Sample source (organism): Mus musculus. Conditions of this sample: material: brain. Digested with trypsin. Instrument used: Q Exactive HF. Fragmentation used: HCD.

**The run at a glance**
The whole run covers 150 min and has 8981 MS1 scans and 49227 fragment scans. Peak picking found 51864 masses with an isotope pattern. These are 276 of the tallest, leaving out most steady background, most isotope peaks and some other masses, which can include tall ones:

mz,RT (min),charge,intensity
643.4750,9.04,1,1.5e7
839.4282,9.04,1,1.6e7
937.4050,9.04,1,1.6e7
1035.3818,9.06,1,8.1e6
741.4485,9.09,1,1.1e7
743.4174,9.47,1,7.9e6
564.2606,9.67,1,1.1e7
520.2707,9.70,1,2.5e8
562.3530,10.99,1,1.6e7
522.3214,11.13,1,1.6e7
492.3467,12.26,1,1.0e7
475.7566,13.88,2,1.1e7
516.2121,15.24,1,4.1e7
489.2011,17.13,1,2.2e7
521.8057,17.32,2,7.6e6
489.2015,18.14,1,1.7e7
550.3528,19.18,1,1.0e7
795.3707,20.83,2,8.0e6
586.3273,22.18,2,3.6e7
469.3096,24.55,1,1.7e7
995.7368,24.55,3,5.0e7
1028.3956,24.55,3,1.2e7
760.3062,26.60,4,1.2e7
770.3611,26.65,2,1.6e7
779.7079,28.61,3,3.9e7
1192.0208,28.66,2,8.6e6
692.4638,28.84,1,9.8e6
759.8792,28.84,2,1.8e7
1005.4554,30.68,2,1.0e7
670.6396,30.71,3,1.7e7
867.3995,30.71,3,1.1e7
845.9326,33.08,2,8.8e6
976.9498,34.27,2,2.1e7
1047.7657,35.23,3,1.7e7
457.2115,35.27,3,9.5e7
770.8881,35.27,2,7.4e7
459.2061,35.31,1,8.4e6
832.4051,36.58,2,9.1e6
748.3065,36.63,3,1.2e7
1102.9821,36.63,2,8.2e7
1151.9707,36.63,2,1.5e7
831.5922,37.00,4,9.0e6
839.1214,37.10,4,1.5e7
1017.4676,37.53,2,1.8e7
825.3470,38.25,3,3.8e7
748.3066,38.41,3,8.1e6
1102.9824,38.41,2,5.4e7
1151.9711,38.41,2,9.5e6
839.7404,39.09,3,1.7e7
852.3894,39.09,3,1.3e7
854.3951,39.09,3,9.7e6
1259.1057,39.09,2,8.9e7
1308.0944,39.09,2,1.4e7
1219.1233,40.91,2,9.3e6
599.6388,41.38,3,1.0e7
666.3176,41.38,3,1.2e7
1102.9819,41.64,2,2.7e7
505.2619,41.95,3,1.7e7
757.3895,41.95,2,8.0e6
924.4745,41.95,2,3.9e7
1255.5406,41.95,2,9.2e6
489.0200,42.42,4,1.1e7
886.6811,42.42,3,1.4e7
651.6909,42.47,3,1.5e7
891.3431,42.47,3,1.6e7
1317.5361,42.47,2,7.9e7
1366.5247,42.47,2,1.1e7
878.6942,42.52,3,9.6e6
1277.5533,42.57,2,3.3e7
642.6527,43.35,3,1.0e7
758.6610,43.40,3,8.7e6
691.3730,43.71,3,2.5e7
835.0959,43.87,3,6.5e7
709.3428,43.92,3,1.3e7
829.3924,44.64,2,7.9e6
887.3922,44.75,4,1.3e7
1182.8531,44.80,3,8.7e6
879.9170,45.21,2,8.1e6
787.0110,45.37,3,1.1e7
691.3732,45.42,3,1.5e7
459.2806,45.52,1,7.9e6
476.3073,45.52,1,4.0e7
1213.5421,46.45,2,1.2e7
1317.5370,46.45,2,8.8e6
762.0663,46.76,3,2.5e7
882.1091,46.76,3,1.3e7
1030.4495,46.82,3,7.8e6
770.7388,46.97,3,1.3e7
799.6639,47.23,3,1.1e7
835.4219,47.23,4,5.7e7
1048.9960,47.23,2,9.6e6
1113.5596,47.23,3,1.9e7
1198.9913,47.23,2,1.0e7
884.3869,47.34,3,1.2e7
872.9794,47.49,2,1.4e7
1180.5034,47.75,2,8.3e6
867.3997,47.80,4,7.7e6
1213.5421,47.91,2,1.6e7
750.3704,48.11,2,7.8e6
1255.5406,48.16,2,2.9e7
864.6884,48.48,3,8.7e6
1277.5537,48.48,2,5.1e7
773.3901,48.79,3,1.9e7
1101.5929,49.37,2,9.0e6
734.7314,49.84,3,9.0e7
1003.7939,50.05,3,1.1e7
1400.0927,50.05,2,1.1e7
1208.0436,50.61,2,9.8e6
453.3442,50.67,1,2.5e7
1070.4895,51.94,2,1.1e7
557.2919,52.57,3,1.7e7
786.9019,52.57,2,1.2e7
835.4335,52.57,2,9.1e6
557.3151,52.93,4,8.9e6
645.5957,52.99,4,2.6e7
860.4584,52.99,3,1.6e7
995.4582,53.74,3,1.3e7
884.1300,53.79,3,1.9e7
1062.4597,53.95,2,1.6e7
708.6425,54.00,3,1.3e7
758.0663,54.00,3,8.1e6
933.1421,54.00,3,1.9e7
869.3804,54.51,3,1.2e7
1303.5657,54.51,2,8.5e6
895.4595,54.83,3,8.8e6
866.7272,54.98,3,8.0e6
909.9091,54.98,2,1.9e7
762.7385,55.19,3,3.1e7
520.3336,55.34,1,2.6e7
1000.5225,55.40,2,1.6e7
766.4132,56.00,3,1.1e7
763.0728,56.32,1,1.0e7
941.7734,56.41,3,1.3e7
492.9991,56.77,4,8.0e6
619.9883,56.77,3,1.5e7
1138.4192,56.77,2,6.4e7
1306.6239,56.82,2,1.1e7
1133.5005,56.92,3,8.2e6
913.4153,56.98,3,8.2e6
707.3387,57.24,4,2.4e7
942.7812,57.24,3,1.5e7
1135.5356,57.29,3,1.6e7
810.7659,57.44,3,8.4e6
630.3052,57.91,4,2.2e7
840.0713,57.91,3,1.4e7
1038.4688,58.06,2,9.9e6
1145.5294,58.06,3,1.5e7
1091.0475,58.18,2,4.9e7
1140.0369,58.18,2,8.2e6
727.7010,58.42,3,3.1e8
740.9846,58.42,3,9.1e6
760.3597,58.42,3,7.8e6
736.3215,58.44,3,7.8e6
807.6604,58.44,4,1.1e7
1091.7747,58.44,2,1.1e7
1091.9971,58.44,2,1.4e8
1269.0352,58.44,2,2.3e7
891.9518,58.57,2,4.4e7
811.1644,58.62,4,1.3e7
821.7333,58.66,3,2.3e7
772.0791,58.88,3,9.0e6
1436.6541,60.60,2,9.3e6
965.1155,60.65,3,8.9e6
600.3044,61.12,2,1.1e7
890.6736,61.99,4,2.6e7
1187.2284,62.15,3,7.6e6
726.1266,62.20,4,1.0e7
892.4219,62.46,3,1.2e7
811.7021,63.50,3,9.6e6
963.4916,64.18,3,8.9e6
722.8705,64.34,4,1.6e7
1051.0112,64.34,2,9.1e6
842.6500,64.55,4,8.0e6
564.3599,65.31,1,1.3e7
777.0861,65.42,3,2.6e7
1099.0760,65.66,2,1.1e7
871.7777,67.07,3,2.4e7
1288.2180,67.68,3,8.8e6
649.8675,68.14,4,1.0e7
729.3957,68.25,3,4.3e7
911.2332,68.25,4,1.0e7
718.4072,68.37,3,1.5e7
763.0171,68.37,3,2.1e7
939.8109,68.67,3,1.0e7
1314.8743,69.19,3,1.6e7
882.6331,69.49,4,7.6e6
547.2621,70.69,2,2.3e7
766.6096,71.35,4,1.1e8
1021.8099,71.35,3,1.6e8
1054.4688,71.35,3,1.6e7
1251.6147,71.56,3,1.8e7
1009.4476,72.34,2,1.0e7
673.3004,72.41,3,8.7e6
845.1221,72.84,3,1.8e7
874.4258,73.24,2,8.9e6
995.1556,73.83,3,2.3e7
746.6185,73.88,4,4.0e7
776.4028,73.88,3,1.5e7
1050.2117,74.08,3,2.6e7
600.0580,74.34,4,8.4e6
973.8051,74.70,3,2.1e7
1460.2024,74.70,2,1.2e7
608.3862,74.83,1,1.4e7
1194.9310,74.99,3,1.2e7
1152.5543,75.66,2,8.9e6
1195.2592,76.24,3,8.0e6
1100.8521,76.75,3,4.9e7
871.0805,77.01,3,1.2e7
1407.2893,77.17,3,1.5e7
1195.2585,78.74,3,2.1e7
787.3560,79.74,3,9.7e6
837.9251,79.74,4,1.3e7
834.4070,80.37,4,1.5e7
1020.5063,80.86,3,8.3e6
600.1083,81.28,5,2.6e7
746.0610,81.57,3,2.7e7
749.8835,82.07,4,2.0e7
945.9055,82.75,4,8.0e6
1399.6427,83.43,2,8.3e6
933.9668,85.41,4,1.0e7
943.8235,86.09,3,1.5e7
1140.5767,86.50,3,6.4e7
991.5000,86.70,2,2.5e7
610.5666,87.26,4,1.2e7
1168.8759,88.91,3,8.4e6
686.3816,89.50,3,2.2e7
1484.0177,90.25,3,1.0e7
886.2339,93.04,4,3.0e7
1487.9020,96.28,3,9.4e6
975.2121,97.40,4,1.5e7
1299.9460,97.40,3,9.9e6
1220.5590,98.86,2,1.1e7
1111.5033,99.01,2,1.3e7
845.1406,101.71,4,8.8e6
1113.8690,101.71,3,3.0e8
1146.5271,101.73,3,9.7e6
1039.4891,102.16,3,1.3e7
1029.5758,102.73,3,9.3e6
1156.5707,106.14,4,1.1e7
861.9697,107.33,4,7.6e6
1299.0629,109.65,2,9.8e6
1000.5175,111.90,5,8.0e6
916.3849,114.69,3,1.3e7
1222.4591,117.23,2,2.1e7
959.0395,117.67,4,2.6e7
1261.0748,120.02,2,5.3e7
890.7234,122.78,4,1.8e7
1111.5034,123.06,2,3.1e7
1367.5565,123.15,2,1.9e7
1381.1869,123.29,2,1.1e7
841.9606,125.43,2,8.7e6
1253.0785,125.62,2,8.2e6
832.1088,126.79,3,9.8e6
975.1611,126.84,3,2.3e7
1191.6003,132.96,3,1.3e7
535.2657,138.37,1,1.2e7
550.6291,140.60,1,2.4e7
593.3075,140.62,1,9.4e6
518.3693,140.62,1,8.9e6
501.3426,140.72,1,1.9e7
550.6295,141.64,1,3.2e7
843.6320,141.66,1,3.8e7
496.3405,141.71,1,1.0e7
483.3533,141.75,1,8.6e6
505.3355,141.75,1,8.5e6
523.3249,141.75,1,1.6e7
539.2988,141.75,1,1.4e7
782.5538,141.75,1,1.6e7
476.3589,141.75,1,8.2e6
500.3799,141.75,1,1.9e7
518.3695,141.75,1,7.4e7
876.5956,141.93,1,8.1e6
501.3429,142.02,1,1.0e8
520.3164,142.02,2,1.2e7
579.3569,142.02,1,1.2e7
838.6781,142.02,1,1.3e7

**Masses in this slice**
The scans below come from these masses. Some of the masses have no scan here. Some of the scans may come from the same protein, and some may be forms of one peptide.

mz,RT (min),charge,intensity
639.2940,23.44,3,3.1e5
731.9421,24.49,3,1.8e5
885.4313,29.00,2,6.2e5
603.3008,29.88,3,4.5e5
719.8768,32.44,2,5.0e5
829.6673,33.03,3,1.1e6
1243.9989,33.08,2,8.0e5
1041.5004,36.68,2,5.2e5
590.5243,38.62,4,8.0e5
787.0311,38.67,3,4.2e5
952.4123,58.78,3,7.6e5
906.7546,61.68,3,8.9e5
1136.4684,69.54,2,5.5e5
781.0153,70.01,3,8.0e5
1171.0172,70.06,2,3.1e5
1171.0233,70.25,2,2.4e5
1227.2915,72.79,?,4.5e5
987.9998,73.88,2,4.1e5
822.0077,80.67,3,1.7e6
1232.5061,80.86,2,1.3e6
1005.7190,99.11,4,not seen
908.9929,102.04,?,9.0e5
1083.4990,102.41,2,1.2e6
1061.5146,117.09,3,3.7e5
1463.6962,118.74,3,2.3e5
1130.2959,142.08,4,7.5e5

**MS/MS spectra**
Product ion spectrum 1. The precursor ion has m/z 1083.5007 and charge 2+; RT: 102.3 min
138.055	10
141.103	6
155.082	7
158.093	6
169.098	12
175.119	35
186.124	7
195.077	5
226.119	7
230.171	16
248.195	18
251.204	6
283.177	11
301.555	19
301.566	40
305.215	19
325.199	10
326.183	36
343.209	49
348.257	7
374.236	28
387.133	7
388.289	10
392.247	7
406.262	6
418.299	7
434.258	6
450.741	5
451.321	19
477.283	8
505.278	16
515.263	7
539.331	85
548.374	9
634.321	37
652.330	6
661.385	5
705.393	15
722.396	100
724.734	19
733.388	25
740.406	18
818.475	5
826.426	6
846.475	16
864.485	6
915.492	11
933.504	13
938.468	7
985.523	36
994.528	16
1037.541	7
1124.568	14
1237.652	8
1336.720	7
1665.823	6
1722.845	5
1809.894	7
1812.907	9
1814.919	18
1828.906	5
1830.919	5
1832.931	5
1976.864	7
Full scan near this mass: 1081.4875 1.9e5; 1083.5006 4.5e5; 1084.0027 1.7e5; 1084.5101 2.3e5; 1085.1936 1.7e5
Putative peptide: (+304.21)-S(+79.97)MEVLSVTDGGS(+79.97)PVPAR
Match confidence: 70%
Close rivals: (+304.21)-S(+79.97)MEVLSVT(+79.97)DGGSPVPAR - 25%
Peak assignments (top candidate):
- y_1 +R, 175.12
- y_3 +PA, 343.21
- y_5 +PV, 539.33
- y_1-17, 158.09
- y_3-18, 325.20
- y_3-17, 326.18
- y_8-98, 722.40
- y_10-98, 938.47
- y_11-98, 1037.54
- y_12-98, 1124.57
- y_13-98, 1237.65
- y_14-98, 1336.72
- b_2-98, 505.28
- b_3-98, 634.32
- b_4-98, 733.39
- b_5-98, 846.48
- b_6-98, 933.50
- int. PA-28, 141.10
- int. PA, 169.10
- whole tag, 305.22

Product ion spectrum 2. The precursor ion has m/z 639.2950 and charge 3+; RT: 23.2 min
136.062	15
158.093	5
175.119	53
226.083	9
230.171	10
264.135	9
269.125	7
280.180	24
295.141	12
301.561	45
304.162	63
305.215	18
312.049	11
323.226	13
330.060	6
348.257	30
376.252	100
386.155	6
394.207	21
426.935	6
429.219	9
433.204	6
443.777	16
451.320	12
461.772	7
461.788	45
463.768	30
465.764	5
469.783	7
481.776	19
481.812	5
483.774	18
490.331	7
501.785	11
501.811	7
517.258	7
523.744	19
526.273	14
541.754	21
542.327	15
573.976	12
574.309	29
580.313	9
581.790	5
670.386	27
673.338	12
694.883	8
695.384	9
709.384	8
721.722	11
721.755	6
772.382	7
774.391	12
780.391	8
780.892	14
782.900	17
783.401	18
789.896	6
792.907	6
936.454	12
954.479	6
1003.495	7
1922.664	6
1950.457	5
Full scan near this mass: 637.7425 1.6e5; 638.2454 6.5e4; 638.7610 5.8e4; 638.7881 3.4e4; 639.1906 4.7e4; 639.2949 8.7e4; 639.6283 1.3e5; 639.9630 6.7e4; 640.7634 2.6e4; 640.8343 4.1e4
Putative peptide: (+304.21)-APS(+79.97)QPPS(+79.97)PTREER
Match confidence: 98%
Close rivals: none
Peak assignments:
- y_1 +R, 175.12
- y_2 +E, 304.16
- y_3 +E, 433.20
- y_6^2 +PTR, 394.21
- b_1 +(+304.21)-A, 376.25
- y_1-17, 158.09
- b_3-98, 542.33
- b_4-98, 670.39
- a_1, 348.26
- whole tag, 305.22

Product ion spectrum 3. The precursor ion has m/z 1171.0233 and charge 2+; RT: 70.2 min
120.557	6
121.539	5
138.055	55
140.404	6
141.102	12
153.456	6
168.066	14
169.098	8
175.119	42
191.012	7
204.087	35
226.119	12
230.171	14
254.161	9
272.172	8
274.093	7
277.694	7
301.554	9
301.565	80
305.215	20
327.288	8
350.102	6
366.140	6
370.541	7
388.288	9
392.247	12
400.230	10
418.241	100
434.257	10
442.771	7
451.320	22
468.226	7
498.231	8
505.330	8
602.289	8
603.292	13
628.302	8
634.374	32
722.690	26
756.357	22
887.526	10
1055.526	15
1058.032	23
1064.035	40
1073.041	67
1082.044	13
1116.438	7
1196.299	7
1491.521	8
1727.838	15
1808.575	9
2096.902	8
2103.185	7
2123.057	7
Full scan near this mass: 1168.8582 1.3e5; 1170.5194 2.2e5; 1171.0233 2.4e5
Putative peptide: (+304.21)-SLEPRPWS(+79.97)STDS(+79.97)DGSVR picked at isotope +1
Match confidence: 25%
Close rivals: (+304.21)-SLEPRPWSS(+79.97)TDS(+79.97)DGSVR picked at isotope +1 - 20%; (+304.21)-SLEPRPWSST(+79.97)DS(+79.97)DGSVR picked at isotope +1 - 20%
Peak assignments (top candidate):
- y_1 +R, 175.12
- y_4 +GSV, 418.24
- b_1 +(+304.21)-S, 392.25
- b_2 +L, 505.33
- b_3 +E, 634.37
- b_5 +PR, 887.53
- y_4-18, 400.23
- y_6-98, 602.29
- whole tag, 305.22
- y_6-98 M+1, 603.29

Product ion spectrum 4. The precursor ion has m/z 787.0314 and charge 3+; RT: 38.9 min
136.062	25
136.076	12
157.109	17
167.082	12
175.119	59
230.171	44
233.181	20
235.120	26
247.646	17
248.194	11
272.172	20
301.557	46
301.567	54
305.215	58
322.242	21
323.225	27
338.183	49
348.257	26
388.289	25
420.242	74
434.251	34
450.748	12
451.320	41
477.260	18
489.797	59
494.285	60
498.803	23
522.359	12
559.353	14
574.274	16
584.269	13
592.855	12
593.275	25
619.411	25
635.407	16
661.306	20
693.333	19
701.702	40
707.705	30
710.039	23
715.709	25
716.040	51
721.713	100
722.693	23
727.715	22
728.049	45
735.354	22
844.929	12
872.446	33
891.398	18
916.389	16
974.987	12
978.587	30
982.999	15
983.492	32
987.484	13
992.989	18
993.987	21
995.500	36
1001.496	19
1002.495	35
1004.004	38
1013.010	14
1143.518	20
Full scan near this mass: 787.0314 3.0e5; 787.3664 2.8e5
Putative peptide: (+304.21)-DK(+304.21)GS(+79.97)PHSEGS(+79.97)DRYR
Match confidence: 60%
Close rivals: (+304.21)-DK(+304.21)GS(+79.97)PHS(+79.97)EGSDRYR - 25%
Peak assignments (top candidate):
- y_1 +R, 175.12
- y_2 +Y, 338.18
- y_3 +R, 494.29
- y_3^2, 247.65
- b_1 +(+304.21)-D, 420.24
- y_1-18, 157.11
- y_3-17, 477.26
- y_6-98, 735.35
- y_10-98^2, 593.28
- b_4-98, 978.59
- b_4-98^2, 489.80
- imm. Y, 136.08
- whole tag, 305.22

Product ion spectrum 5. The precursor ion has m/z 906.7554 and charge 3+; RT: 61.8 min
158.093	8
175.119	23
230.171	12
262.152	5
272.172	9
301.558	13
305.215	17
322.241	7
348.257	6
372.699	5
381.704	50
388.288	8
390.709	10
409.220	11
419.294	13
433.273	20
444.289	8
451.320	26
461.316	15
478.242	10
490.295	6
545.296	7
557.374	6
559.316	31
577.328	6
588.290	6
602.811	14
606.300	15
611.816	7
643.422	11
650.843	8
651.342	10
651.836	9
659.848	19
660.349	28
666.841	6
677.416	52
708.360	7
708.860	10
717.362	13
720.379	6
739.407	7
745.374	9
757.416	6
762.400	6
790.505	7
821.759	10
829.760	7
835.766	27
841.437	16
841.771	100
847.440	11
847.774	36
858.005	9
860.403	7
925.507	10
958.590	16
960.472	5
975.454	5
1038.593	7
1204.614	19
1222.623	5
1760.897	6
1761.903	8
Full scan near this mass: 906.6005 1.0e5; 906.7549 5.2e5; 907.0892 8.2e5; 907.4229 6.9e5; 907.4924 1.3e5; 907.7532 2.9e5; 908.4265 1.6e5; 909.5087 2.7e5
Putative peptide: (+304.21)-RIS(+79.97)ETSEDQTLVDRQS(+79.97)FSR
Match confidence: 60%
Close rivals: (+304.21)-RISET(+79.97)SEDQTLVDRQS(+79.97)FSR - 20%; (+304.21)-RISETS(+79.97)EDQTLVDRQS(+79.97)FSR - 15%
Peak assignments (top candidate):
- y_1 +R, 175.12
- y_2 +S, 262.15
- y_3 +F, 409.22
- b_1 +(+304.21)-R, 461.32
- y_1-17, 158.09
- y_4-98, 478.24
- y_5-98, 606.30
- y_6-98, 762.40
- y_6-98^2, 381.70
- y_11-98^2, 659.85
- b_2-17, 557.37
- b_3-98, 643.42
- b_7-98^2, 545.30
- b_8-98, 1204.61
- b_8-98^2, 602.81
- b_9-98^2, 666.84
- b_10-98^2, 717.36
- b_13-98, 1760.90
- whole tag, 305.22
- y_11-98^2 M+1, 660.35
- b_13-98 M+1, 1761.90

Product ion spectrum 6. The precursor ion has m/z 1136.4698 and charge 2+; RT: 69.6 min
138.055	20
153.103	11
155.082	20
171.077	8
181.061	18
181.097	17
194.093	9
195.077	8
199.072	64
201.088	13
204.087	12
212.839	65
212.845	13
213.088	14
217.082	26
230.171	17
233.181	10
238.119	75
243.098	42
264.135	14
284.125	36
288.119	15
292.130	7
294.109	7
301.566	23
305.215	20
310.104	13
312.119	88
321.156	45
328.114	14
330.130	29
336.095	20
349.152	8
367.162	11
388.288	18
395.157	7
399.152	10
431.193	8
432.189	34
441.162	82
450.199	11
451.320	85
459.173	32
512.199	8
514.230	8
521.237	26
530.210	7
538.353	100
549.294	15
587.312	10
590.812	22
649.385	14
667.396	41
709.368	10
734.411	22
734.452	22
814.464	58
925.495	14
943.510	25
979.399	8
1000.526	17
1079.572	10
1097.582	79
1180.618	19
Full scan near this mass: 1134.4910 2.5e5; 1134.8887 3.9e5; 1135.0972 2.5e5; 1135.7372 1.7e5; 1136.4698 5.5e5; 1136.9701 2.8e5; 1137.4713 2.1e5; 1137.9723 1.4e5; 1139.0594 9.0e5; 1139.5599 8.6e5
Putative peptide: (+42.01)-AESEAET(+79.97)PGT(+79.97)PGEFESK(+304.21)
Match confidence: 99%
Close rivals: none
Peak assignments:
- y_1 +K(+304.21), 451.32
- y_2 +S, 538.35
- y_3 +E, 667.40
- y_4 +F, 814.46
- y_5 +E, 943.51
- y_6 +G, 1000.53
- y_7 +P, 1097.58
- b_2 +(+42.01)-AE, 243.10
- b_3 +S, 330.13
- b_4 +E, 459.17
- b_5 +A, 530.21
- y_3-18, 649.39
- y_5-18, 925.50
- y_7-18, 1079.57
- y_8-98, 1180.62
- y_8-98^2, 590.81
- b_3-18, 312.12
- b_4-18, 441.16
- b_5-18, 512.20
- int. PG, 155.08
- int. ES-18, 199.07
- int. EA, 201.09
- int. ES, 217.08
- int. PGE, 284.13
- int. SEA, 288.12
- int. T(+79.97)PG, 336.10
- int. PGEF, 431.19
- whole tag, 305.22

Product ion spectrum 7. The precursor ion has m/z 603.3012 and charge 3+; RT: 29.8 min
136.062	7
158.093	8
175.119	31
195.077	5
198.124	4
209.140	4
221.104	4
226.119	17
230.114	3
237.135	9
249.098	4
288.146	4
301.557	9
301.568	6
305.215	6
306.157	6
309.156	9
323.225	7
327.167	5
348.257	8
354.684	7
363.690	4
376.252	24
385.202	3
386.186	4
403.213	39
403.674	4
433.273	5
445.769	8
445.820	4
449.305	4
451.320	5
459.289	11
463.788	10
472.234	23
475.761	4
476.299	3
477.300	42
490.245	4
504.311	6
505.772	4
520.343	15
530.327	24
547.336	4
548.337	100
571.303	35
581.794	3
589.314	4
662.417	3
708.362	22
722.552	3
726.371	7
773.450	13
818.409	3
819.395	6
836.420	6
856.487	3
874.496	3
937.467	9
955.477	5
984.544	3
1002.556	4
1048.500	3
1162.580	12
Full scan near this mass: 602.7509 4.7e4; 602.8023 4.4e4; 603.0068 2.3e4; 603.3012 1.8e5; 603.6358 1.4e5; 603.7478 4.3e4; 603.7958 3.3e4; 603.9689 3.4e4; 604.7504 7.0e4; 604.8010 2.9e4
Putative peptide: (+304.21)-ATAPQTQHVS(+79.97)PMR
Match confidence: 99%
Close rivals: none
Peak assignments:
- y_1 +R, 175.12
- y_2 +M, 306.16
- y_3 +P, 403.21
- y_6^2 +HVS(+79.97), 403.67
- b_1 +(+304.21)-A, 376.25
- b_2 +T, 477.30
- b_3 +A, 548.34
- b_5 +PQ, 773.45
- b_6 +T, 874.50
- b_7 +Q, 1002.56
- y_1-17, 158.09
- y_3-18, 385.20
- y_3-17, 386.19
- y_4-98, 472.23
- y_5-98, 571.30
- y_6-98, 708.36
- y_6-98^2, 354.68
- y_7-98, 836.42
- y_8-98, 937.47
- y_10-98, 1162.58
- y_10-98^2, 581.79
- b_2-18, 459.29
- b_3-18, 530.33
- b_6-18, 856.49
- b_7-18, 984.54
- a_1, 348.26
- a_2, 449.31
- a_3, 520.34
- int. PQ-28, 198.12
- int. HV-28, 209.14
- int. PQ, 226.12
- int. QT, 230.11
- int. HV, 237.14
- int. PQT-18, 309.16
- int. PQT, 327.17
- whole tag, 305.22

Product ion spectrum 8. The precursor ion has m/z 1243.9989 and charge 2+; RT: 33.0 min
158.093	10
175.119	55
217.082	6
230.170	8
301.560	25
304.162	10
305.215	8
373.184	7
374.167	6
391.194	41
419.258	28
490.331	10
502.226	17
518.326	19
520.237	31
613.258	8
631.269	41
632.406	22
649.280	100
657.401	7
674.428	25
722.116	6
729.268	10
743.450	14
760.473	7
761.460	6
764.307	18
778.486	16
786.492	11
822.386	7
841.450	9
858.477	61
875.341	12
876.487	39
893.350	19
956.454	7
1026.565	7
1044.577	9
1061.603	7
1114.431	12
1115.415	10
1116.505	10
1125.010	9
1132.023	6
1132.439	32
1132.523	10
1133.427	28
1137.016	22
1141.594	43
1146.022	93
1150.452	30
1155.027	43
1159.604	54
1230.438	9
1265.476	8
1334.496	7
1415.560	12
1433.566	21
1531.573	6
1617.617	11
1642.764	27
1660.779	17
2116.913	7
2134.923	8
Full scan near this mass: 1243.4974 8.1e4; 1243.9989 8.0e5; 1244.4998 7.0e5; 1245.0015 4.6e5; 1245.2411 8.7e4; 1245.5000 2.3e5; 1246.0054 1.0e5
Putative peptide: (+304.21)-NVRS(+79.97)DVS(+79.97)DQEEDEESER
Match confidence: 99%
Close rivals: none
Peak assignments:
- y_1 +R, 175.12
- y_2 +E, 304.16
- y_3 +S, 391.19
- y_4 +E, 520.24
- y_5 +E, 649.28
- y_6 +D, 764.31
- y_7 +E, 893.35
- y_9 +QE, 1150.45
- y_10 +D, 1265.48
- b_1 +(+304.21)-N, 419.26
- b_2 +V, 518.33
- b_3 +R, 674.43
- b_5 +S(+79.97)D, 956.45
- y_1-17, 158.09
- y_3-18, 373.18
- y_3-17, 374.17
- y_4-18, 502.23
- y_5-18, 631.27
- y_7-18, 875.34
- y_9-18, 1132.44
- y_9-17, 1133.43
- y_11-98, 1334.50
- y_12-98, 1433.57
- b_3-17, 657.40
- b_4-98, 743.45
- b_5-98, 858.48
- a_2, 490.33
- int. ES, 217.08
- whole tag, 305.22

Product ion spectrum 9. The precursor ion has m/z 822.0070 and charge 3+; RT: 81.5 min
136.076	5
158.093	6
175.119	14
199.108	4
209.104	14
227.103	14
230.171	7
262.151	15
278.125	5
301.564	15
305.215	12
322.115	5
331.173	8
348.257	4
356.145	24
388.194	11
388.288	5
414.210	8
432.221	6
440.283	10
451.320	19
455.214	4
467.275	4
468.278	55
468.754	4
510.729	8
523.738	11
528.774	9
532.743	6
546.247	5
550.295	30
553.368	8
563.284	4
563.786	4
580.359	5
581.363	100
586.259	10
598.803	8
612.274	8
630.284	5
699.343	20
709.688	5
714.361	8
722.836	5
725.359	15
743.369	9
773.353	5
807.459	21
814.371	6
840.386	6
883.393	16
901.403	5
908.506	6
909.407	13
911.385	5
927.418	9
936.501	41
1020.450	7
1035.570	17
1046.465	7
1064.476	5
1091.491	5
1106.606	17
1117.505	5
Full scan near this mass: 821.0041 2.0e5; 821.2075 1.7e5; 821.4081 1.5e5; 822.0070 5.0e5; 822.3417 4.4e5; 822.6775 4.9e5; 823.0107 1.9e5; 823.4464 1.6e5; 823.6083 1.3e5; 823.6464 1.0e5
Putative peptide: (+304.21)-YLPEEVAHS(+79.97)DIS(+79.97)ETS(+79.97)SR
Match confidence: 85%
Close rivals: (+304.21)-YLPEEVAHS(+79.97)DIS(+79.97)ET(+79.97)SSR - 5%; (+304.21)-YLPEEVAHS(+79.97)DIS(+79.97)ETSS(+79.97)R - 5%
Peak assignments (top candidate):
- y_1 +R, 175.12
- y_2 +S, 262.15
- b_1 +(+304.21)-Y, 468.28
- b_2 +L, 581.36
- b_4 +PE, 807.46
- b_5 +E, 936.50
- b_6 +V, 1035.57
- b_7 +A, 1106.61
- y_1-17, 158.09
- y_3-98, 331.17
- y_4-98, 432.22
- b_10-98^2, 714.36
- a_1, 440.28
- a_2, 553.37
- a_5, 908.51
- int. PE-28, 199.11
- int. AH, 209.10
- int. PE, 227.10
- int. PEE, 356.15
- int. PEEV, 455.21
- imm. Y, 136.08
- whole tag, 305.22

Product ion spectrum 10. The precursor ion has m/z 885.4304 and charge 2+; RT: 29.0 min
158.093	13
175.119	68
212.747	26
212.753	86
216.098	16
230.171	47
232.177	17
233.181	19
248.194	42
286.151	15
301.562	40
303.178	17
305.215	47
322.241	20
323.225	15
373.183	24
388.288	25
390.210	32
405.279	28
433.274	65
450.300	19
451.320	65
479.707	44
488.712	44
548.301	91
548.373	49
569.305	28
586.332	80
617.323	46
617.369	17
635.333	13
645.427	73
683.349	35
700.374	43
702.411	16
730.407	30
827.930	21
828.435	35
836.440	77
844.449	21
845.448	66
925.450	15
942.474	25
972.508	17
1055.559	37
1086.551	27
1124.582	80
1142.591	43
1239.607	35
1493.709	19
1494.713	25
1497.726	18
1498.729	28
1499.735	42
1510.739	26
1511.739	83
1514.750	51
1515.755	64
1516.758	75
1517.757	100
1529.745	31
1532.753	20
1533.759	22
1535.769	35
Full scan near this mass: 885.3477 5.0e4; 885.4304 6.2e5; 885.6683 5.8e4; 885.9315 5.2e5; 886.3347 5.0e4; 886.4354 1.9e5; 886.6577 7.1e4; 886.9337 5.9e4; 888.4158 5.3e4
Putative peptide: (+304.21)-QDS(+79.97)LNQNPVSQR
Match confidence: 99%
Close rivals: none
Peak assignments:
- y_1 +R, 175.12
- y_2 +Q, 303.18
- y_3 +S, 390.21
- y_5 +PV, 586.33
- y_6 +N, 700.37
- y_7 +Q, 828.44
- y_8 +N, 942.47
- y_9 +L, 1055.56
- b_1 +(+304.21)-Q, 433.27
- b_2 +D, 548.30
- y_1-17, 158.09
- y_2-17, 286.15
- y_3-17, 373.18
- y_5-17, 569.31
- y_6-17, 683.35
- y_8-17, 925.45
- y_10-98, 1124.58
- y_11-98, 1239.61
- b_3-98, 617.32
- b_4-98, 730.41
- b_5-98, 844.45
- b_6-98, 972.51
- b_7-98, 1086.55
- a_1, 405.28
- parent-98^2, 836.44
- whole tag, 305.22

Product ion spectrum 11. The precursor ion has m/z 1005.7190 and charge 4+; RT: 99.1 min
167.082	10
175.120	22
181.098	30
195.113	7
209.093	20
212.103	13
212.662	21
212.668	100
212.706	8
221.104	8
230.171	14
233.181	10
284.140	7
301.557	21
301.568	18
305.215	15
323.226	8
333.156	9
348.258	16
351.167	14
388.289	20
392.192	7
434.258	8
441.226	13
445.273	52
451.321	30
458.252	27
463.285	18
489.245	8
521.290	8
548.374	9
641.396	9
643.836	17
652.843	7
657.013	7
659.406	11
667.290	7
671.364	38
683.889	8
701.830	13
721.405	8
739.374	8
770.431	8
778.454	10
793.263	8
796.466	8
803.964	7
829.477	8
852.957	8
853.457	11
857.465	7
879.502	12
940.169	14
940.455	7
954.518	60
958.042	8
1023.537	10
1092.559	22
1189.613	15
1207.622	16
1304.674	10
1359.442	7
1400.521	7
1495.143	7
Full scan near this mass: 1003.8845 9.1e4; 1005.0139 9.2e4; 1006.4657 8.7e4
Putative peptide: (+304.21)-GTPVHT(+79.97)PK(+304.21)ES(+79.97)PAGTPNPT(+79.97)PPSS(+79.97)PSVGGVPWR
Match confidence: 45%
Close rivals: (+304.21)-GTPVHT(+79.97)PK(+304.21)ES(+79.97)PAGT(+79.97)PNPTPPSS(+79.97)PSVGGVPWR - 25%
Peak assignments (top candidate):
- y_1 +R, 175.12
- y_3 +PW, 458.25
- y_6 +GGV, 671.36
- y_7 +V, 770.43
- y_8 +S, 857.47
- y_9 +P, 954.52
- y_13^2, 701.83
- b_2 +(+304.21)-GT, 463.29
- b_4 +PV, 659.41
- b_5 +H, 796.47
- b_6^2 +T(+79.97), 489.25
- y_3-17, 441.23
- y_10-98, 1023.54
- y_12-98, 1207.62
- y_13-98, 1304.67
- y_13-98^2, 652.84
- b_2-18, 445.27
- b_4-18, 641.40
- b_5-18, 778.45
- b_6-98, 879.50
- b_10-98^2, 852.96
- whole tag, 305.22
- b_10-98^2 M+1, 853.46

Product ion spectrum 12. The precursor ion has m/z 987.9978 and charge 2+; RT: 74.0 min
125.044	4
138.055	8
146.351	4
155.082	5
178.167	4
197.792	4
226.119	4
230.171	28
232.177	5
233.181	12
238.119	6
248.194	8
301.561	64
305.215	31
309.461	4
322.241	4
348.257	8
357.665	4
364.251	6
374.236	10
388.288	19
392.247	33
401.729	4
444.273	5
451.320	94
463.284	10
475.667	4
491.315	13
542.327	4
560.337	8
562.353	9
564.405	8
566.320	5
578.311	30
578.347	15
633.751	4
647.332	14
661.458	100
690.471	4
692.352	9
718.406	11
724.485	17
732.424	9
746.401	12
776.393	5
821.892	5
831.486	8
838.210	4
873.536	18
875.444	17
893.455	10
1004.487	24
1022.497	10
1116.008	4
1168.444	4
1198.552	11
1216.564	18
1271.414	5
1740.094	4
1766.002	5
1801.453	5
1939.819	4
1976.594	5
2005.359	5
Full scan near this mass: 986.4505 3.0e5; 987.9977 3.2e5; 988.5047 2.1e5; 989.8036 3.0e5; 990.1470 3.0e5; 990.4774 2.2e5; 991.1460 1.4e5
Putative peptide: (+304.21)-SADS(+79.97)VEEPDPLK(+304.21)
Match confidence: 99%
Close rivals: none
Peak assignments:
- y_1 +K(+304.21), 451.32
- y_2 +L, 564.41
- y_3 +P, 661.46
- y_5 +PD, 873.54
- y_7^2 +EE, 566.32
- b_1 +(+304.21)-S, 392.25
- b_2 +A, 463.28
- b_3 +D, 578.31
- b_4-98, 647.33
- b_5-98, 746.40
- b_6-98, 875.44
- b_7-98, 1004.49
- b_9-98, 1216.56
- a_1, 364.25
- whole tag, 305.22

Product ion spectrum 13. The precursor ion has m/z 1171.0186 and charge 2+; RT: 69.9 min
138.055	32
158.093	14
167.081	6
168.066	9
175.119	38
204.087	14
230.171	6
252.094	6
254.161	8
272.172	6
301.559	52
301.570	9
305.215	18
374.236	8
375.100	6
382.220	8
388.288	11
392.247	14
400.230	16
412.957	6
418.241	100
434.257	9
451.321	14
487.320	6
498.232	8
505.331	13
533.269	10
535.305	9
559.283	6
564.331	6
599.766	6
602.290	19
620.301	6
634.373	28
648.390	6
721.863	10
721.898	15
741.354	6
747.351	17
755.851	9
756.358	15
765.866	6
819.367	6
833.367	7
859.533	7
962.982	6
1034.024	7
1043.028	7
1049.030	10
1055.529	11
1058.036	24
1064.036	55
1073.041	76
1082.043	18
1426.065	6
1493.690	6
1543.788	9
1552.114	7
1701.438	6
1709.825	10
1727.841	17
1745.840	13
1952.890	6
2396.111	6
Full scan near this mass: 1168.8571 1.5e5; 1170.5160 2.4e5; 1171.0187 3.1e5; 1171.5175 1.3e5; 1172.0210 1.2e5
Putative peptide: (+304.21)-SLEPRPWS(+79.97)STDS(+79.97)DGSVR picked at isotope +1
Match confidence: 20%
Close rivals: (+304.21)-SLEPRPWSS(+79.97)TDS(+79.97)DGSVR picked at isotope +1 - 20%; (+304.21)-SLEPRPWSST(+79.97)DS(+79.97)DGSVR picked at isotope +1 - 15%; (+304.21)-SLEPRPWS(+79.97)S(+79.97)TDSDGSVR picked at isotope +1 - 10%
Peak assignments (top candidate):
- y_1 +R, 175.12
- y_4 +GSV, 418.24
- y_5 +D, 533.27
- b_1 +(+304.21)-S, 392.25
- b_2 +L, 505.33
- b_3 +E, 634.37
- y_1-17, 158.09
- y_4-18, 400.23
- y_6-98, 602.29
- b_2-18, 487.32
- whole tag, 305.22

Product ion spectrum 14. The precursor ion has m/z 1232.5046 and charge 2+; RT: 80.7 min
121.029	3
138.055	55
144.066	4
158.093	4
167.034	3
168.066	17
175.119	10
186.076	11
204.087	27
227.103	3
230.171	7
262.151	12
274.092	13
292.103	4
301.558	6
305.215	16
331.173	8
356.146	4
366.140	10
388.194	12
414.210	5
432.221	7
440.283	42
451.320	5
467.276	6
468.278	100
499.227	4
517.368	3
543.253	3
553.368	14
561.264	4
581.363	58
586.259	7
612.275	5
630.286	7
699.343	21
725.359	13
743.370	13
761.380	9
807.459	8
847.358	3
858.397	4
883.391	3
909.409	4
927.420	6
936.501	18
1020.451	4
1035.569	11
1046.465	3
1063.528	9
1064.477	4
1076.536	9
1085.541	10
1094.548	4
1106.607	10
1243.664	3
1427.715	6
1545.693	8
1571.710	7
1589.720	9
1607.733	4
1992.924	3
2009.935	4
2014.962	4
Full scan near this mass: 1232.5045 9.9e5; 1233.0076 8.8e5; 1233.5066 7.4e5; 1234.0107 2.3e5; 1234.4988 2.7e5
The same neutral mass as scan 9, at another charge. The peaks in common include that scan's b_1, b_2, b_4, b_5, b_6, b_7, y_1 and y_2.
Putative peptide: (+304.21)-YLPEEVAHS(+79.97)DIS(+79.97)ETS(+79.97)SR
Match confidence: 90%
Close rivals: (+304.21)-YLPEEVAHS(+79.97)DIS(+79.97)ETSS(+79.97)R - 5%
Peak assignments (top candidate):
- y_1 +R, 175.12
- y_2 +S, 262.15
- b_1 +(+304.21)-Y, 468.28
- b_2 +L, 581.36
- b_4 +PE, 807.46
- b_5 +E, 936.50
- b_6 +V, 1035.57
- b_7 +A, 1106.61
- b_8 +H, 1243.66
- y_1-17, 158.09
- y_3-98, 331.17
- y_4-98, 432.22
- y_5-98, 561.26
- b_10-98, 1427.72
- a_1, 440.28
- a_2, 553.37
- int. PE, 227.10
- int. PEE, 356.15
- whole tag, 305.22

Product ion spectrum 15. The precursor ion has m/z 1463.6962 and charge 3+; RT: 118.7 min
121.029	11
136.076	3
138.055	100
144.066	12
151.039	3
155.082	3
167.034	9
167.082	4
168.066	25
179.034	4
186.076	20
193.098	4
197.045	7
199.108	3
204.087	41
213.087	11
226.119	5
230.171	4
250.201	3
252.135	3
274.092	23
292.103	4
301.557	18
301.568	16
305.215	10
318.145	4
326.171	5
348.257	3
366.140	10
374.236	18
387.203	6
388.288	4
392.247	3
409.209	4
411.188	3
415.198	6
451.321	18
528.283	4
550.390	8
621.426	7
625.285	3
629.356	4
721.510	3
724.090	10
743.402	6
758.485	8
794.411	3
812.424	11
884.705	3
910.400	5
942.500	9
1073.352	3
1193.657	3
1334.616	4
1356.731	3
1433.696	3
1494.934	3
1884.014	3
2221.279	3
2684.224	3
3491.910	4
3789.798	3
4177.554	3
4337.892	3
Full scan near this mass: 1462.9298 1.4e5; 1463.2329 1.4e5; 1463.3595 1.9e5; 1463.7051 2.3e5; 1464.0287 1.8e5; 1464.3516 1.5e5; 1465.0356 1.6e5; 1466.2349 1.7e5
Putative peptide: (+304.21)-S(+79.97)PSANS(+79.97)PQSSAVSPTPDITSEPPGYIYSSNFHAVK(+304.21) picked at isotope +1
Match confidence: 25%
Close rivals: (+304.21)-SPS(+79.97)ANS(+79.97)PQSSAVSPTPDITSEPPGYIYSSNFHAVK(+304.21) picked at isotope +1 - 20%; (+304.21)-SPS(+79.97)ANSPQSSAVS(+79.97)PTPDITSEPPGYIYSSNFHAVK(+304.21) picked at isotope +1 - 10%; (+304.21)-S(+79.97)PSANSPQSSAVS(+79.97)PTPDITSEPPGYIYSSNFHAVK(+304.21) picked at isotope +1 - 5%
Peak assignments (top candidate):
- y_1 +K(+304.21), 451.32
- y_2 +V, 550.39
- y_3 +A, 621.43
- y_4 +H, 758.49
- y_8, 1193.66
- y_9 +Y, 1356.73
- y_14, 1884.01
- y_14^2, 942.50
- b_4-98, 629.36
- b_5-98, 743.40
- b_6-98, 910.40
- imm. Y, 136.08
- whole tag, 305.22

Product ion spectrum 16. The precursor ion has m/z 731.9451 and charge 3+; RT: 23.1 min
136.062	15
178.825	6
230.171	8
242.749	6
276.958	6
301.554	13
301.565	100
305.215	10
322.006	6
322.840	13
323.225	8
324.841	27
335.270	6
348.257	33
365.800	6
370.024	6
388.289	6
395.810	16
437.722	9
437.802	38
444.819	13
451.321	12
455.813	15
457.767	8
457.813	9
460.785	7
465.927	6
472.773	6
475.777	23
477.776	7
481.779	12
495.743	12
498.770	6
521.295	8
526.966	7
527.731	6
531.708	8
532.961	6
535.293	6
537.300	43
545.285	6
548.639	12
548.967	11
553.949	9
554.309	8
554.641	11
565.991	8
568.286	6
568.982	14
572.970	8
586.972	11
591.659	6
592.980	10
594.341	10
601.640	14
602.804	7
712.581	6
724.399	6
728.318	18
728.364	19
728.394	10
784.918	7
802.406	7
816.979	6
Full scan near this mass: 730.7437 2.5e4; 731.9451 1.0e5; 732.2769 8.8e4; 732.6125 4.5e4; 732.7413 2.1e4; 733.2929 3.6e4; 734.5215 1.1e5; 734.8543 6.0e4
Putative peptide: unidentified

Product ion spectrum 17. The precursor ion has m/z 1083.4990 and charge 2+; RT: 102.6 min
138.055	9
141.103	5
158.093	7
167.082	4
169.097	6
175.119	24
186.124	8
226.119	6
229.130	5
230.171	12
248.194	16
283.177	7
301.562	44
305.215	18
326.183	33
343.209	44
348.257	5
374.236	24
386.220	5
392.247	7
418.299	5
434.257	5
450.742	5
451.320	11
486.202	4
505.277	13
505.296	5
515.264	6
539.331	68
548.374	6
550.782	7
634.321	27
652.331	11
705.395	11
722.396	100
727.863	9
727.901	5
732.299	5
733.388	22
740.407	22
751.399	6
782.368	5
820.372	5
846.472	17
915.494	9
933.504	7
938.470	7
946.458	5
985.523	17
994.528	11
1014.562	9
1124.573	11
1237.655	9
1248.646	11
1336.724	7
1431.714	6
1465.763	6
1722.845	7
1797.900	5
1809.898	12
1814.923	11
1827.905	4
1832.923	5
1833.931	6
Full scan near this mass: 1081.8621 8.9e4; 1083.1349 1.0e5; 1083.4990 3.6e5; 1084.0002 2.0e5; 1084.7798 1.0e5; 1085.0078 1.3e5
Putative peptide: (+304.21)-S(+79.97)MEVLSVTDGGS(+79.97)PVPAR
Match confidence: 99%
Close rivals: none
Peak assignments:
- y_1 +R, 175.12
- y_3 +PA, 343.21
- y_5 +PV, 539.33
- y_8 +GGS(+79.97), 820.37
- y_15^2, 782.37
- b_3 +(+304.21)-S(+79.97)ME, 732.30
- y_1-17, 158.09
- y_2-17, 229.13
- y_3-17, 326.18
- y_8-98, 722.40
- y_10-98, 938.47
- y_12-98, 1124.57
- y_13-98, 1237.66
- y_14-98, 1336.72
- y_15-98, 1465.76
- b_2-98, 505.28
- b_3-98, 634.32
- b_4-98, 733.39
- b_5-98, 846.47
- b_6-98, 933.50
- b_9-98, 1248.65
- int. PA-28, 141.10
- int. PA, 169.10
- whole tag, 305.22

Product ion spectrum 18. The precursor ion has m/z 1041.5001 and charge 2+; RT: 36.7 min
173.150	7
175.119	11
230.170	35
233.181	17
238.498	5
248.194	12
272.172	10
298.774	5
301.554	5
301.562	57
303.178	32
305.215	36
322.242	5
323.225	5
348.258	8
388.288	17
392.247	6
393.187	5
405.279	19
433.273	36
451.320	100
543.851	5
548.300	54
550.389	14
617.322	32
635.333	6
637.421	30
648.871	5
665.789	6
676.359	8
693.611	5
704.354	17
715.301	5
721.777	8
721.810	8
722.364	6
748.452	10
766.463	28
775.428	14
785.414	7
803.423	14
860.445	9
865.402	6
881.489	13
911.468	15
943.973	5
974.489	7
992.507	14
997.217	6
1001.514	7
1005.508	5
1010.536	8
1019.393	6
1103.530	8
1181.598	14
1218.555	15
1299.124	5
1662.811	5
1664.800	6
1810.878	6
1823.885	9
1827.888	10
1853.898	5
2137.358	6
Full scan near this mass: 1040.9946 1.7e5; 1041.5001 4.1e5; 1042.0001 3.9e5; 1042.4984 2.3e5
Putative peptide: (+304.21)-QDSS(+79.97)VGNEDESVK(+304.21)
Match confidence: 55%
Close rivals: (+304.21)-QDS(+79.97)SVGNEDESVK(+304.21) - 45%
Peak assignments (top candidate):
- y_1 +K(+304.21), 451.32
- y_2 +V, 550.39
- y_3 +S, 637.42
- y_4 +E, 766.46
- y_5 +D, 881.49
- y_6 +E, 1010.54
- y_8 +GN, 1181.60
- b_1 +(+304.21)-Q, 433.27
- b_2 +D, 548.30
- b_3 +S, 635.33
- y_4-18, 748.45
- b_3-18, 617.32
- b_4-98, 704.35
- b_5-98, 803.42
- b_6-98, 860.45
- b_7-98, 974.49
- b_8-98, 1103.53
- b_9-98, 1218.56
- a_1, 405.28
- parent-98^2, 992.51
- whole tag, 305.22

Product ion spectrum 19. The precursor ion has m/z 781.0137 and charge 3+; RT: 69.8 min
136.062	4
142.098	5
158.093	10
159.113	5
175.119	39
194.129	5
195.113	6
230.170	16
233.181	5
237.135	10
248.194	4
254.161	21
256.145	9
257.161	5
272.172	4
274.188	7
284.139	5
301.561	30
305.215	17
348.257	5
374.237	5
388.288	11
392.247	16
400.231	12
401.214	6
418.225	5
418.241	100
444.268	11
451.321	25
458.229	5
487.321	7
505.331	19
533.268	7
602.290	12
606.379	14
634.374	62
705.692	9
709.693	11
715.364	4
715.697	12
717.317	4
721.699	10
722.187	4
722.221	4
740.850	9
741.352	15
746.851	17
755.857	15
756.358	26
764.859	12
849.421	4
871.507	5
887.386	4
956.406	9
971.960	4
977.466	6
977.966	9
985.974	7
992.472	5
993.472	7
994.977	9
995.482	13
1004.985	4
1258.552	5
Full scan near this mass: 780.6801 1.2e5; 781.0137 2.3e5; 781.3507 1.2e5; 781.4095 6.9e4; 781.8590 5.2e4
Putative peptide: (+304.21)-SLEPRPWS(+79.97)STDS(+79.97)DGSVR picked at isotope +1
Match confidence: 30%
Close rivals: (+304.21)-SLEPRPWSS(+79.97)TDS(+79.97)DGSVR picked at isotope +1 - 30%; (+304.21)-SLEPRPWSST(+79.97)DS(+79.97)DGSVR picked at isotope +1 - 30%
Peak assignments (top candidate):
- y_1 +R, 175.12
- y_2 +V, 274.19
- y_4 +GS, 418.24
- y_5 +D, 533.27
- b_1 +(+304.21)-S, 392.25
- b_2 +L, 505.33
- b_3 +E, 634.37
- b_5^2 +PR, 444.27
- y_1-17, 158.09
- y_2-17, 257.16
- y_4-18, 400.23
- y_4-17, 401.21
- y_6-98, 602.29
- y_7-98, 717.32
- b_2-18, 487.32
- a_3, 606.38
- int. PR, 254.16
- int. PW-28, 256.15
- int. PW, 284.14
- whole tag, 305.22

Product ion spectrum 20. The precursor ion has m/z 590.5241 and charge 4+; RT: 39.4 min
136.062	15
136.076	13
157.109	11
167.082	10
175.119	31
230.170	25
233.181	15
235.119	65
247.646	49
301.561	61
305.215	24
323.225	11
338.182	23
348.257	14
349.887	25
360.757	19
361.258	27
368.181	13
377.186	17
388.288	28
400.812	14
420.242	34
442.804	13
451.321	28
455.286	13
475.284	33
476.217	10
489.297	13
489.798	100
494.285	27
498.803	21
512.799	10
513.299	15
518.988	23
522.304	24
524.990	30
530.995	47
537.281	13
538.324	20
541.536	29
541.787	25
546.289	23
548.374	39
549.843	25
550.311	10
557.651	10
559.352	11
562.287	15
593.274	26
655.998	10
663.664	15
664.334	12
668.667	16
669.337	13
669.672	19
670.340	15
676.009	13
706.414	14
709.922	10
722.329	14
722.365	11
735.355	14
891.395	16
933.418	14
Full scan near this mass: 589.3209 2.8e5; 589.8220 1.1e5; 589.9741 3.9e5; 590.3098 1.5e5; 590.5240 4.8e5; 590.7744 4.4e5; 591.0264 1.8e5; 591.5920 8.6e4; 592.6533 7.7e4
Putative peptide: (+304.21)-DK(+304.21)GS(+79.97)PHSEGS(+79.97)DRYR
Match confidence: 75%
Close rivals: (+304.21)-DK(+304.21)GS(+79.97)PHS(+79.97)EGSDRYR - 25%
Peak assignments (top candidate):
- y_1 +R, 175.12
- y_2 +Y, 338.18
- y_3 +R, 494.29
- y_3^2, 247.65
- b_1 +(+304.21)-D, 420.24
- b_3^2 +K(+304.21)G, 455.29
- y_1-18, 157.11
- y_6-98, 735.36
- y_6-98^2, 368.18
- y_8-98^2, 476.22
- y_10-98^2, 593.27
- b_4-98^2, 489.80
- b_5-98^2, 538.32
- imm. Y, 136.08
- whole tag, 305.22

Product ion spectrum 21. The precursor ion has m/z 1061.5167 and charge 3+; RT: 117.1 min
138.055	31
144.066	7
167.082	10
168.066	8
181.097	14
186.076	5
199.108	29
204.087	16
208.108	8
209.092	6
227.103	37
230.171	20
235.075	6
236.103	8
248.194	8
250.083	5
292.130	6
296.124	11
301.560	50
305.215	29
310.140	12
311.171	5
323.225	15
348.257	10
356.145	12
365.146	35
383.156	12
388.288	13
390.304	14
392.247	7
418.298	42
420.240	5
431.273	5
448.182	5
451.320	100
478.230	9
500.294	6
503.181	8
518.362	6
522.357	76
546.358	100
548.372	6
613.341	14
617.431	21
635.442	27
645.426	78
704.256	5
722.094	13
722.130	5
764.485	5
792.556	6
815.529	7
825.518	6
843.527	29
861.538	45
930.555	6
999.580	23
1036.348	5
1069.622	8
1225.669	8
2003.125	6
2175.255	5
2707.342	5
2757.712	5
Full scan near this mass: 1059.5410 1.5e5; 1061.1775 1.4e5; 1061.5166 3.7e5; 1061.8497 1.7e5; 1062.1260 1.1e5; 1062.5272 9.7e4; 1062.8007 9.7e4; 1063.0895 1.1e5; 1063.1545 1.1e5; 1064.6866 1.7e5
Putative peptide: (+304.21)-LQVPTPEEM(+15.99)SNLT(+79.97)PESS(+79.97)PELAK(+304.21) picked at isotope +1
Match confidence: 40%
Close rivals: (+304.21)-LQVPTPEEM(+15.99)SNLTPES(+79.97)S(+79.97)PELAK(+304.21) picked at isotope +1 - 40%; (+304.21)-LQVPTPEEM(+15.99)S(+79.97)NLTPESS(+79.97)PELAK(+304.21) picked at isotope +1 - 10%
Peak assignments (top candidate):
- y_1 +K(+304.21), 451.32
- y_2 +A, 522.36
- y_3 +L, 635.44
- y_4 +E, 764.49
- y_5 +P, 861.54
- y_5^2, 431.27
- b_1 +(+304.21)-L, 418.30
- b_2 +Q, 546.36
- b_3 +V, 645.43
- b_5 +PT, 843.53
- b_7 +PE, 1069.62
- y_6-98, 930.56
- b_5-18, 825.52
- a_1, 390.30
- a_2, 518.36
- a_3, 617.43
- a_5, 815.53
- int. PT-18, 181.10
- int. PT, 199.11
- int. PE-18, 209.09
- int. PE, 227.10
- int. M(+15.99)S, 235.08
- int. PEE, 356.15
- int. PEEM(+15.99), 503.18
- int. PEEM(+15.99)SN, 704.26
- whole tag, 305.22

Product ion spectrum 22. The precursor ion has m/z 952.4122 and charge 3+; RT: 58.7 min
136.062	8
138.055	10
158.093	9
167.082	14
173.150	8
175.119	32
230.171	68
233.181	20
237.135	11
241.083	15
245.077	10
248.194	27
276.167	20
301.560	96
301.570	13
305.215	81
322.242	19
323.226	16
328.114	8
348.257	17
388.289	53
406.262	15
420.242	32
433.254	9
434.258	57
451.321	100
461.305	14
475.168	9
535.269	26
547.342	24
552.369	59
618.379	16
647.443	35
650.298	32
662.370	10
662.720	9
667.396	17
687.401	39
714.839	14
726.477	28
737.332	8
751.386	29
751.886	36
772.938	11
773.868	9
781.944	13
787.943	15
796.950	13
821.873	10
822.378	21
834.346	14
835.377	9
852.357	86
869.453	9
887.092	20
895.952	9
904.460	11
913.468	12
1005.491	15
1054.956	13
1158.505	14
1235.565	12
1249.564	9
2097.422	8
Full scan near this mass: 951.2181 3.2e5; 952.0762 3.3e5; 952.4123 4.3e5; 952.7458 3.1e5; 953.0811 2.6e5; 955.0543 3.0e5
Putative peptide: (+304.21)-DDDSDVHS(+79.97)PRYS(+79.97)FSDDTK(+304.21) picked at isotope +1
Match confidence: 70%
Close rivals: (+304.21)-DDDSDVHSPRY(+79.97)S(+79.97)FSDDTK(+304.21) picked at isotope +1 - 15%
Peak assignments (top candidate):
- y_1 +K(+304.21), 451.32
- y_2 +T, 552.37
- y_3 +D, 667.40
- y_5 +SD, 869.45
- b_1 +(+304.21)-D, 420.24
- b_2 +D, 535.27
- b_3 +D, 650.30
- b_4 +S, 737.33
- b_5 +D, 852.36
- y_10-98^2, 751.39
- b_5-18, 834.35
- whole tag, 305.22
- y_10-98^2 M+1, 751.89

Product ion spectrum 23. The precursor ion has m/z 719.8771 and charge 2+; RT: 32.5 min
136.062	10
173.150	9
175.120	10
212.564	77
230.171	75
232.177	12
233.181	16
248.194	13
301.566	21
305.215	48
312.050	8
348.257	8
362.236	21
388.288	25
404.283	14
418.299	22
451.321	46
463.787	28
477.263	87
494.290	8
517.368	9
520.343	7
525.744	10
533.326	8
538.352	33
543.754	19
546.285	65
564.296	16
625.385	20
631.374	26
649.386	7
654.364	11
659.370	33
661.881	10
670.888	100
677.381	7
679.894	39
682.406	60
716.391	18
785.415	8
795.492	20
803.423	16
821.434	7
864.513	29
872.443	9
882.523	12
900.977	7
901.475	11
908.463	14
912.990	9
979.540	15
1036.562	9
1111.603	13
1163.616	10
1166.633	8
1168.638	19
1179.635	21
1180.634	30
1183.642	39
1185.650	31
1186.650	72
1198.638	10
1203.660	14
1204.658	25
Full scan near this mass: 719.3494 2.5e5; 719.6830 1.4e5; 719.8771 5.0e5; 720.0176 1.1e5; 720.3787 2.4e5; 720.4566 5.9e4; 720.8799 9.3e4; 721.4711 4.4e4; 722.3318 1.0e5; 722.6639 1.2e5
Putative peptide: (+304.21)-GDS(+79.97)IGSSK(+304.21)
Match confidence: 99%
Close rivals: none
Peak assignments:
- y_1 +K(+304.21), 451.32
- y_2 +S, 538.35
- y_3 +S, 625.39
- y_4 +G, 682.41
- y_5 +I, 795.49
- b_1 +(+304.21)-G, 362.24
- b_2 +D, 477.26
- y_2-18, 520.34
- y_6-98, 864.51
- y_7-98, 979.54
- b_3-98, 546.29
- b_4-98, 659.37
- b_5-98, 716.39
- b_6-98, 803.42
- parent-98^2, 670.89
- whole tag, 305.22

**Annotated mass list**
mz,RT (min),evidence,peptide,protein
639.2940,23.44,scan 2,(+304.21)-APS(+79.97)QPPS(+79.97)PTREER,Gemin5
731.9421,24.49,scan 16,unknown,-
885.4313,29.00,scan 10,(+304.21)-QDS(+79.97)LNQNPVSQR,Grin2a
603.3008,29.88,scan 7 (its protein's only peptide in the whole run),(+304.21)-ATAPQTQHVS(+79.97)PMR,Eef1d (rests on one peptide)
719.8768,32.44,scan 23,(+304.21)-GDS(+79.97)IGSSK(+304.21),R3hdm2
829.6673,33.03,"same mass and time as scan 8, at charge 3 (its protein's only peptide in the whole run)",(+304.21)-NVRS(+79.97)DVS(+79.97)DQEEDEESER,Pcm1 (rests on one peptide)
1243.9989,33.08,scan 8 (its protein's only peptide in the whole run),(+304.21)-NVRS(+79.97)DVS(+79.97)DQEEDEESER,Pcm1 (rests on one peptide)
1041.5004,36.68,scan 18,(+304.21)-QDSS(+79.97)VGNEDESVK(+304.21) (site uncertain),Gemin5
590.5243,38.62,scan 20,(+304.21)-DK(+304.21)GS(+79.97)PHSEGS(+79.97)DRYR (site uncertain),Grin2a
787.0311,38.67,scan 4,(+304.21)-DK(+304.21)GS(+79.97)PHSEGS(+79.97)DRYR (site uncertain),Grin2a
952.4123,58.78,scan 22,(+304.21)-DDDSDVHS(+79.97)PRYS(+79.97)FSDDTK(+304.21) picked at isotope +1 (site uncertain),Sorbs1
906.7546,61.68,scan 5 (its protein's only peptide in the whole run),(+304.21)-RIS(+79.97)ETSEDQTLVDRQS(+79.97)FSR (site uncertain),Hrh1 (rests on one peptide)
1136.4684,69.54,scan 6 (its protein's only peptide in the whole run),(+42.01)-AESEAET(+79.97)PGT(+79.97)PGEFESK(+304.21),Sult4a1 (rests on one peptide)
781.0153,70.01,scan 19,(+304.21)-SLEPRPWS(+79.97)STDS(+79.97)DGSVR picked at isotope +1 (site uncertain),R3hdm2
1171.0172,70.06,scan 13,(+304.21)-SLEPRPWS(+79.97)STDS(+79.97)DGSVR picked at isotope +1 (only a guess),"R3hdm2, if the peptide is right"
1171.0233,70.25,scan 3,(+304.21)-SLEPRPWS(+79.97)STDS(+79.97)DGSVR picked at isotope +1 (only a guess),"R3hdm2, if the peptide is right"
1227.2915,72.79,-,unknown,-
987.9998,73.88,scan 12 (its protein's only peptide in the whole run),(+304.21)-SADS(+79.97)VEEPDPLK(+304.21),Jcad (rests on one peptide)
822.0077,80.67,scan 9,(+304.21)-YLPEEVAHS(+79.97)DIS(+79.97)ETS(+79.97)SR (site uncertain),Grin2a
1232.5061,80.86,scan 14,(+304.21)-YLPEEVAHS(+79.97)DIS(+79.97)ETS(+79.97)SR (site uncertain),Grin2a
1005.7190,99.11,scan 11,(+304.21)-GTPVHT(+79.97)PK(+304.21)ES(+79.97)PAGTPNPT(+79.97)PPSS(+79.97)PSVGGVPWR (only a guess),"Brsk2, if the peptide is right"
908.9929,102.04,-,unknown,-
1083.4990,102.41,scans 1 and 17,(+304.21)-S(+79.97)MEVLSVTDGGS(+79.97)PVPAR,Brsk2
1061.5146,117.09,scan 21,(+304.21)-LQVPTPEEM(+15.99)SNLT(+79.97)PESS(+79.97)PELAK(+304.21) picked at isotope +1 (site uncertain),Brsk2
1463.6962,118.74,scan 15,(+304.21)-S(+79.97)PSANS(+79.97)PQSSAVSPTPDITSEPPGYIYSSNFHAVK(+304.21) picked at isotope +1 (only a guess),"Sorbs1, if the peptide is right"
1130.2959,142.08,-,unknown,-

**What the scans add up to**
- Scans 1, 17 and 21: 2 peptides of Serine/threonine-protein kinase BRSK2 (Brsk2, Q69Z98). These scans cover residues 383-399 and 498-519 of its 735 residues. Scan 11 may belong here too.
- Scans 2 and 18: 2 peptides of Gem-associated protein 5 (Gemin5, E9PUU4). These scans cover residues 755-767 and 1408-1420 of its 1503 residues.
- Scans 4, 9, 10, 14 and 20: 3 peptides of Glutamate receptor ionotropic, NMDA 2A (Grin2a, P35436). These scans cover residues 1023-1034, 1051-1067 and 1195-1208 of its 1464 residues.
- Scans 19 and 23: 2 peptides of R3H domain-containing protein 2 (R3hdm2, Q80TM6). These scans cover residues 354-370 and 391-398 of its 1044 residues. Scans 3 and 13 may belong here too.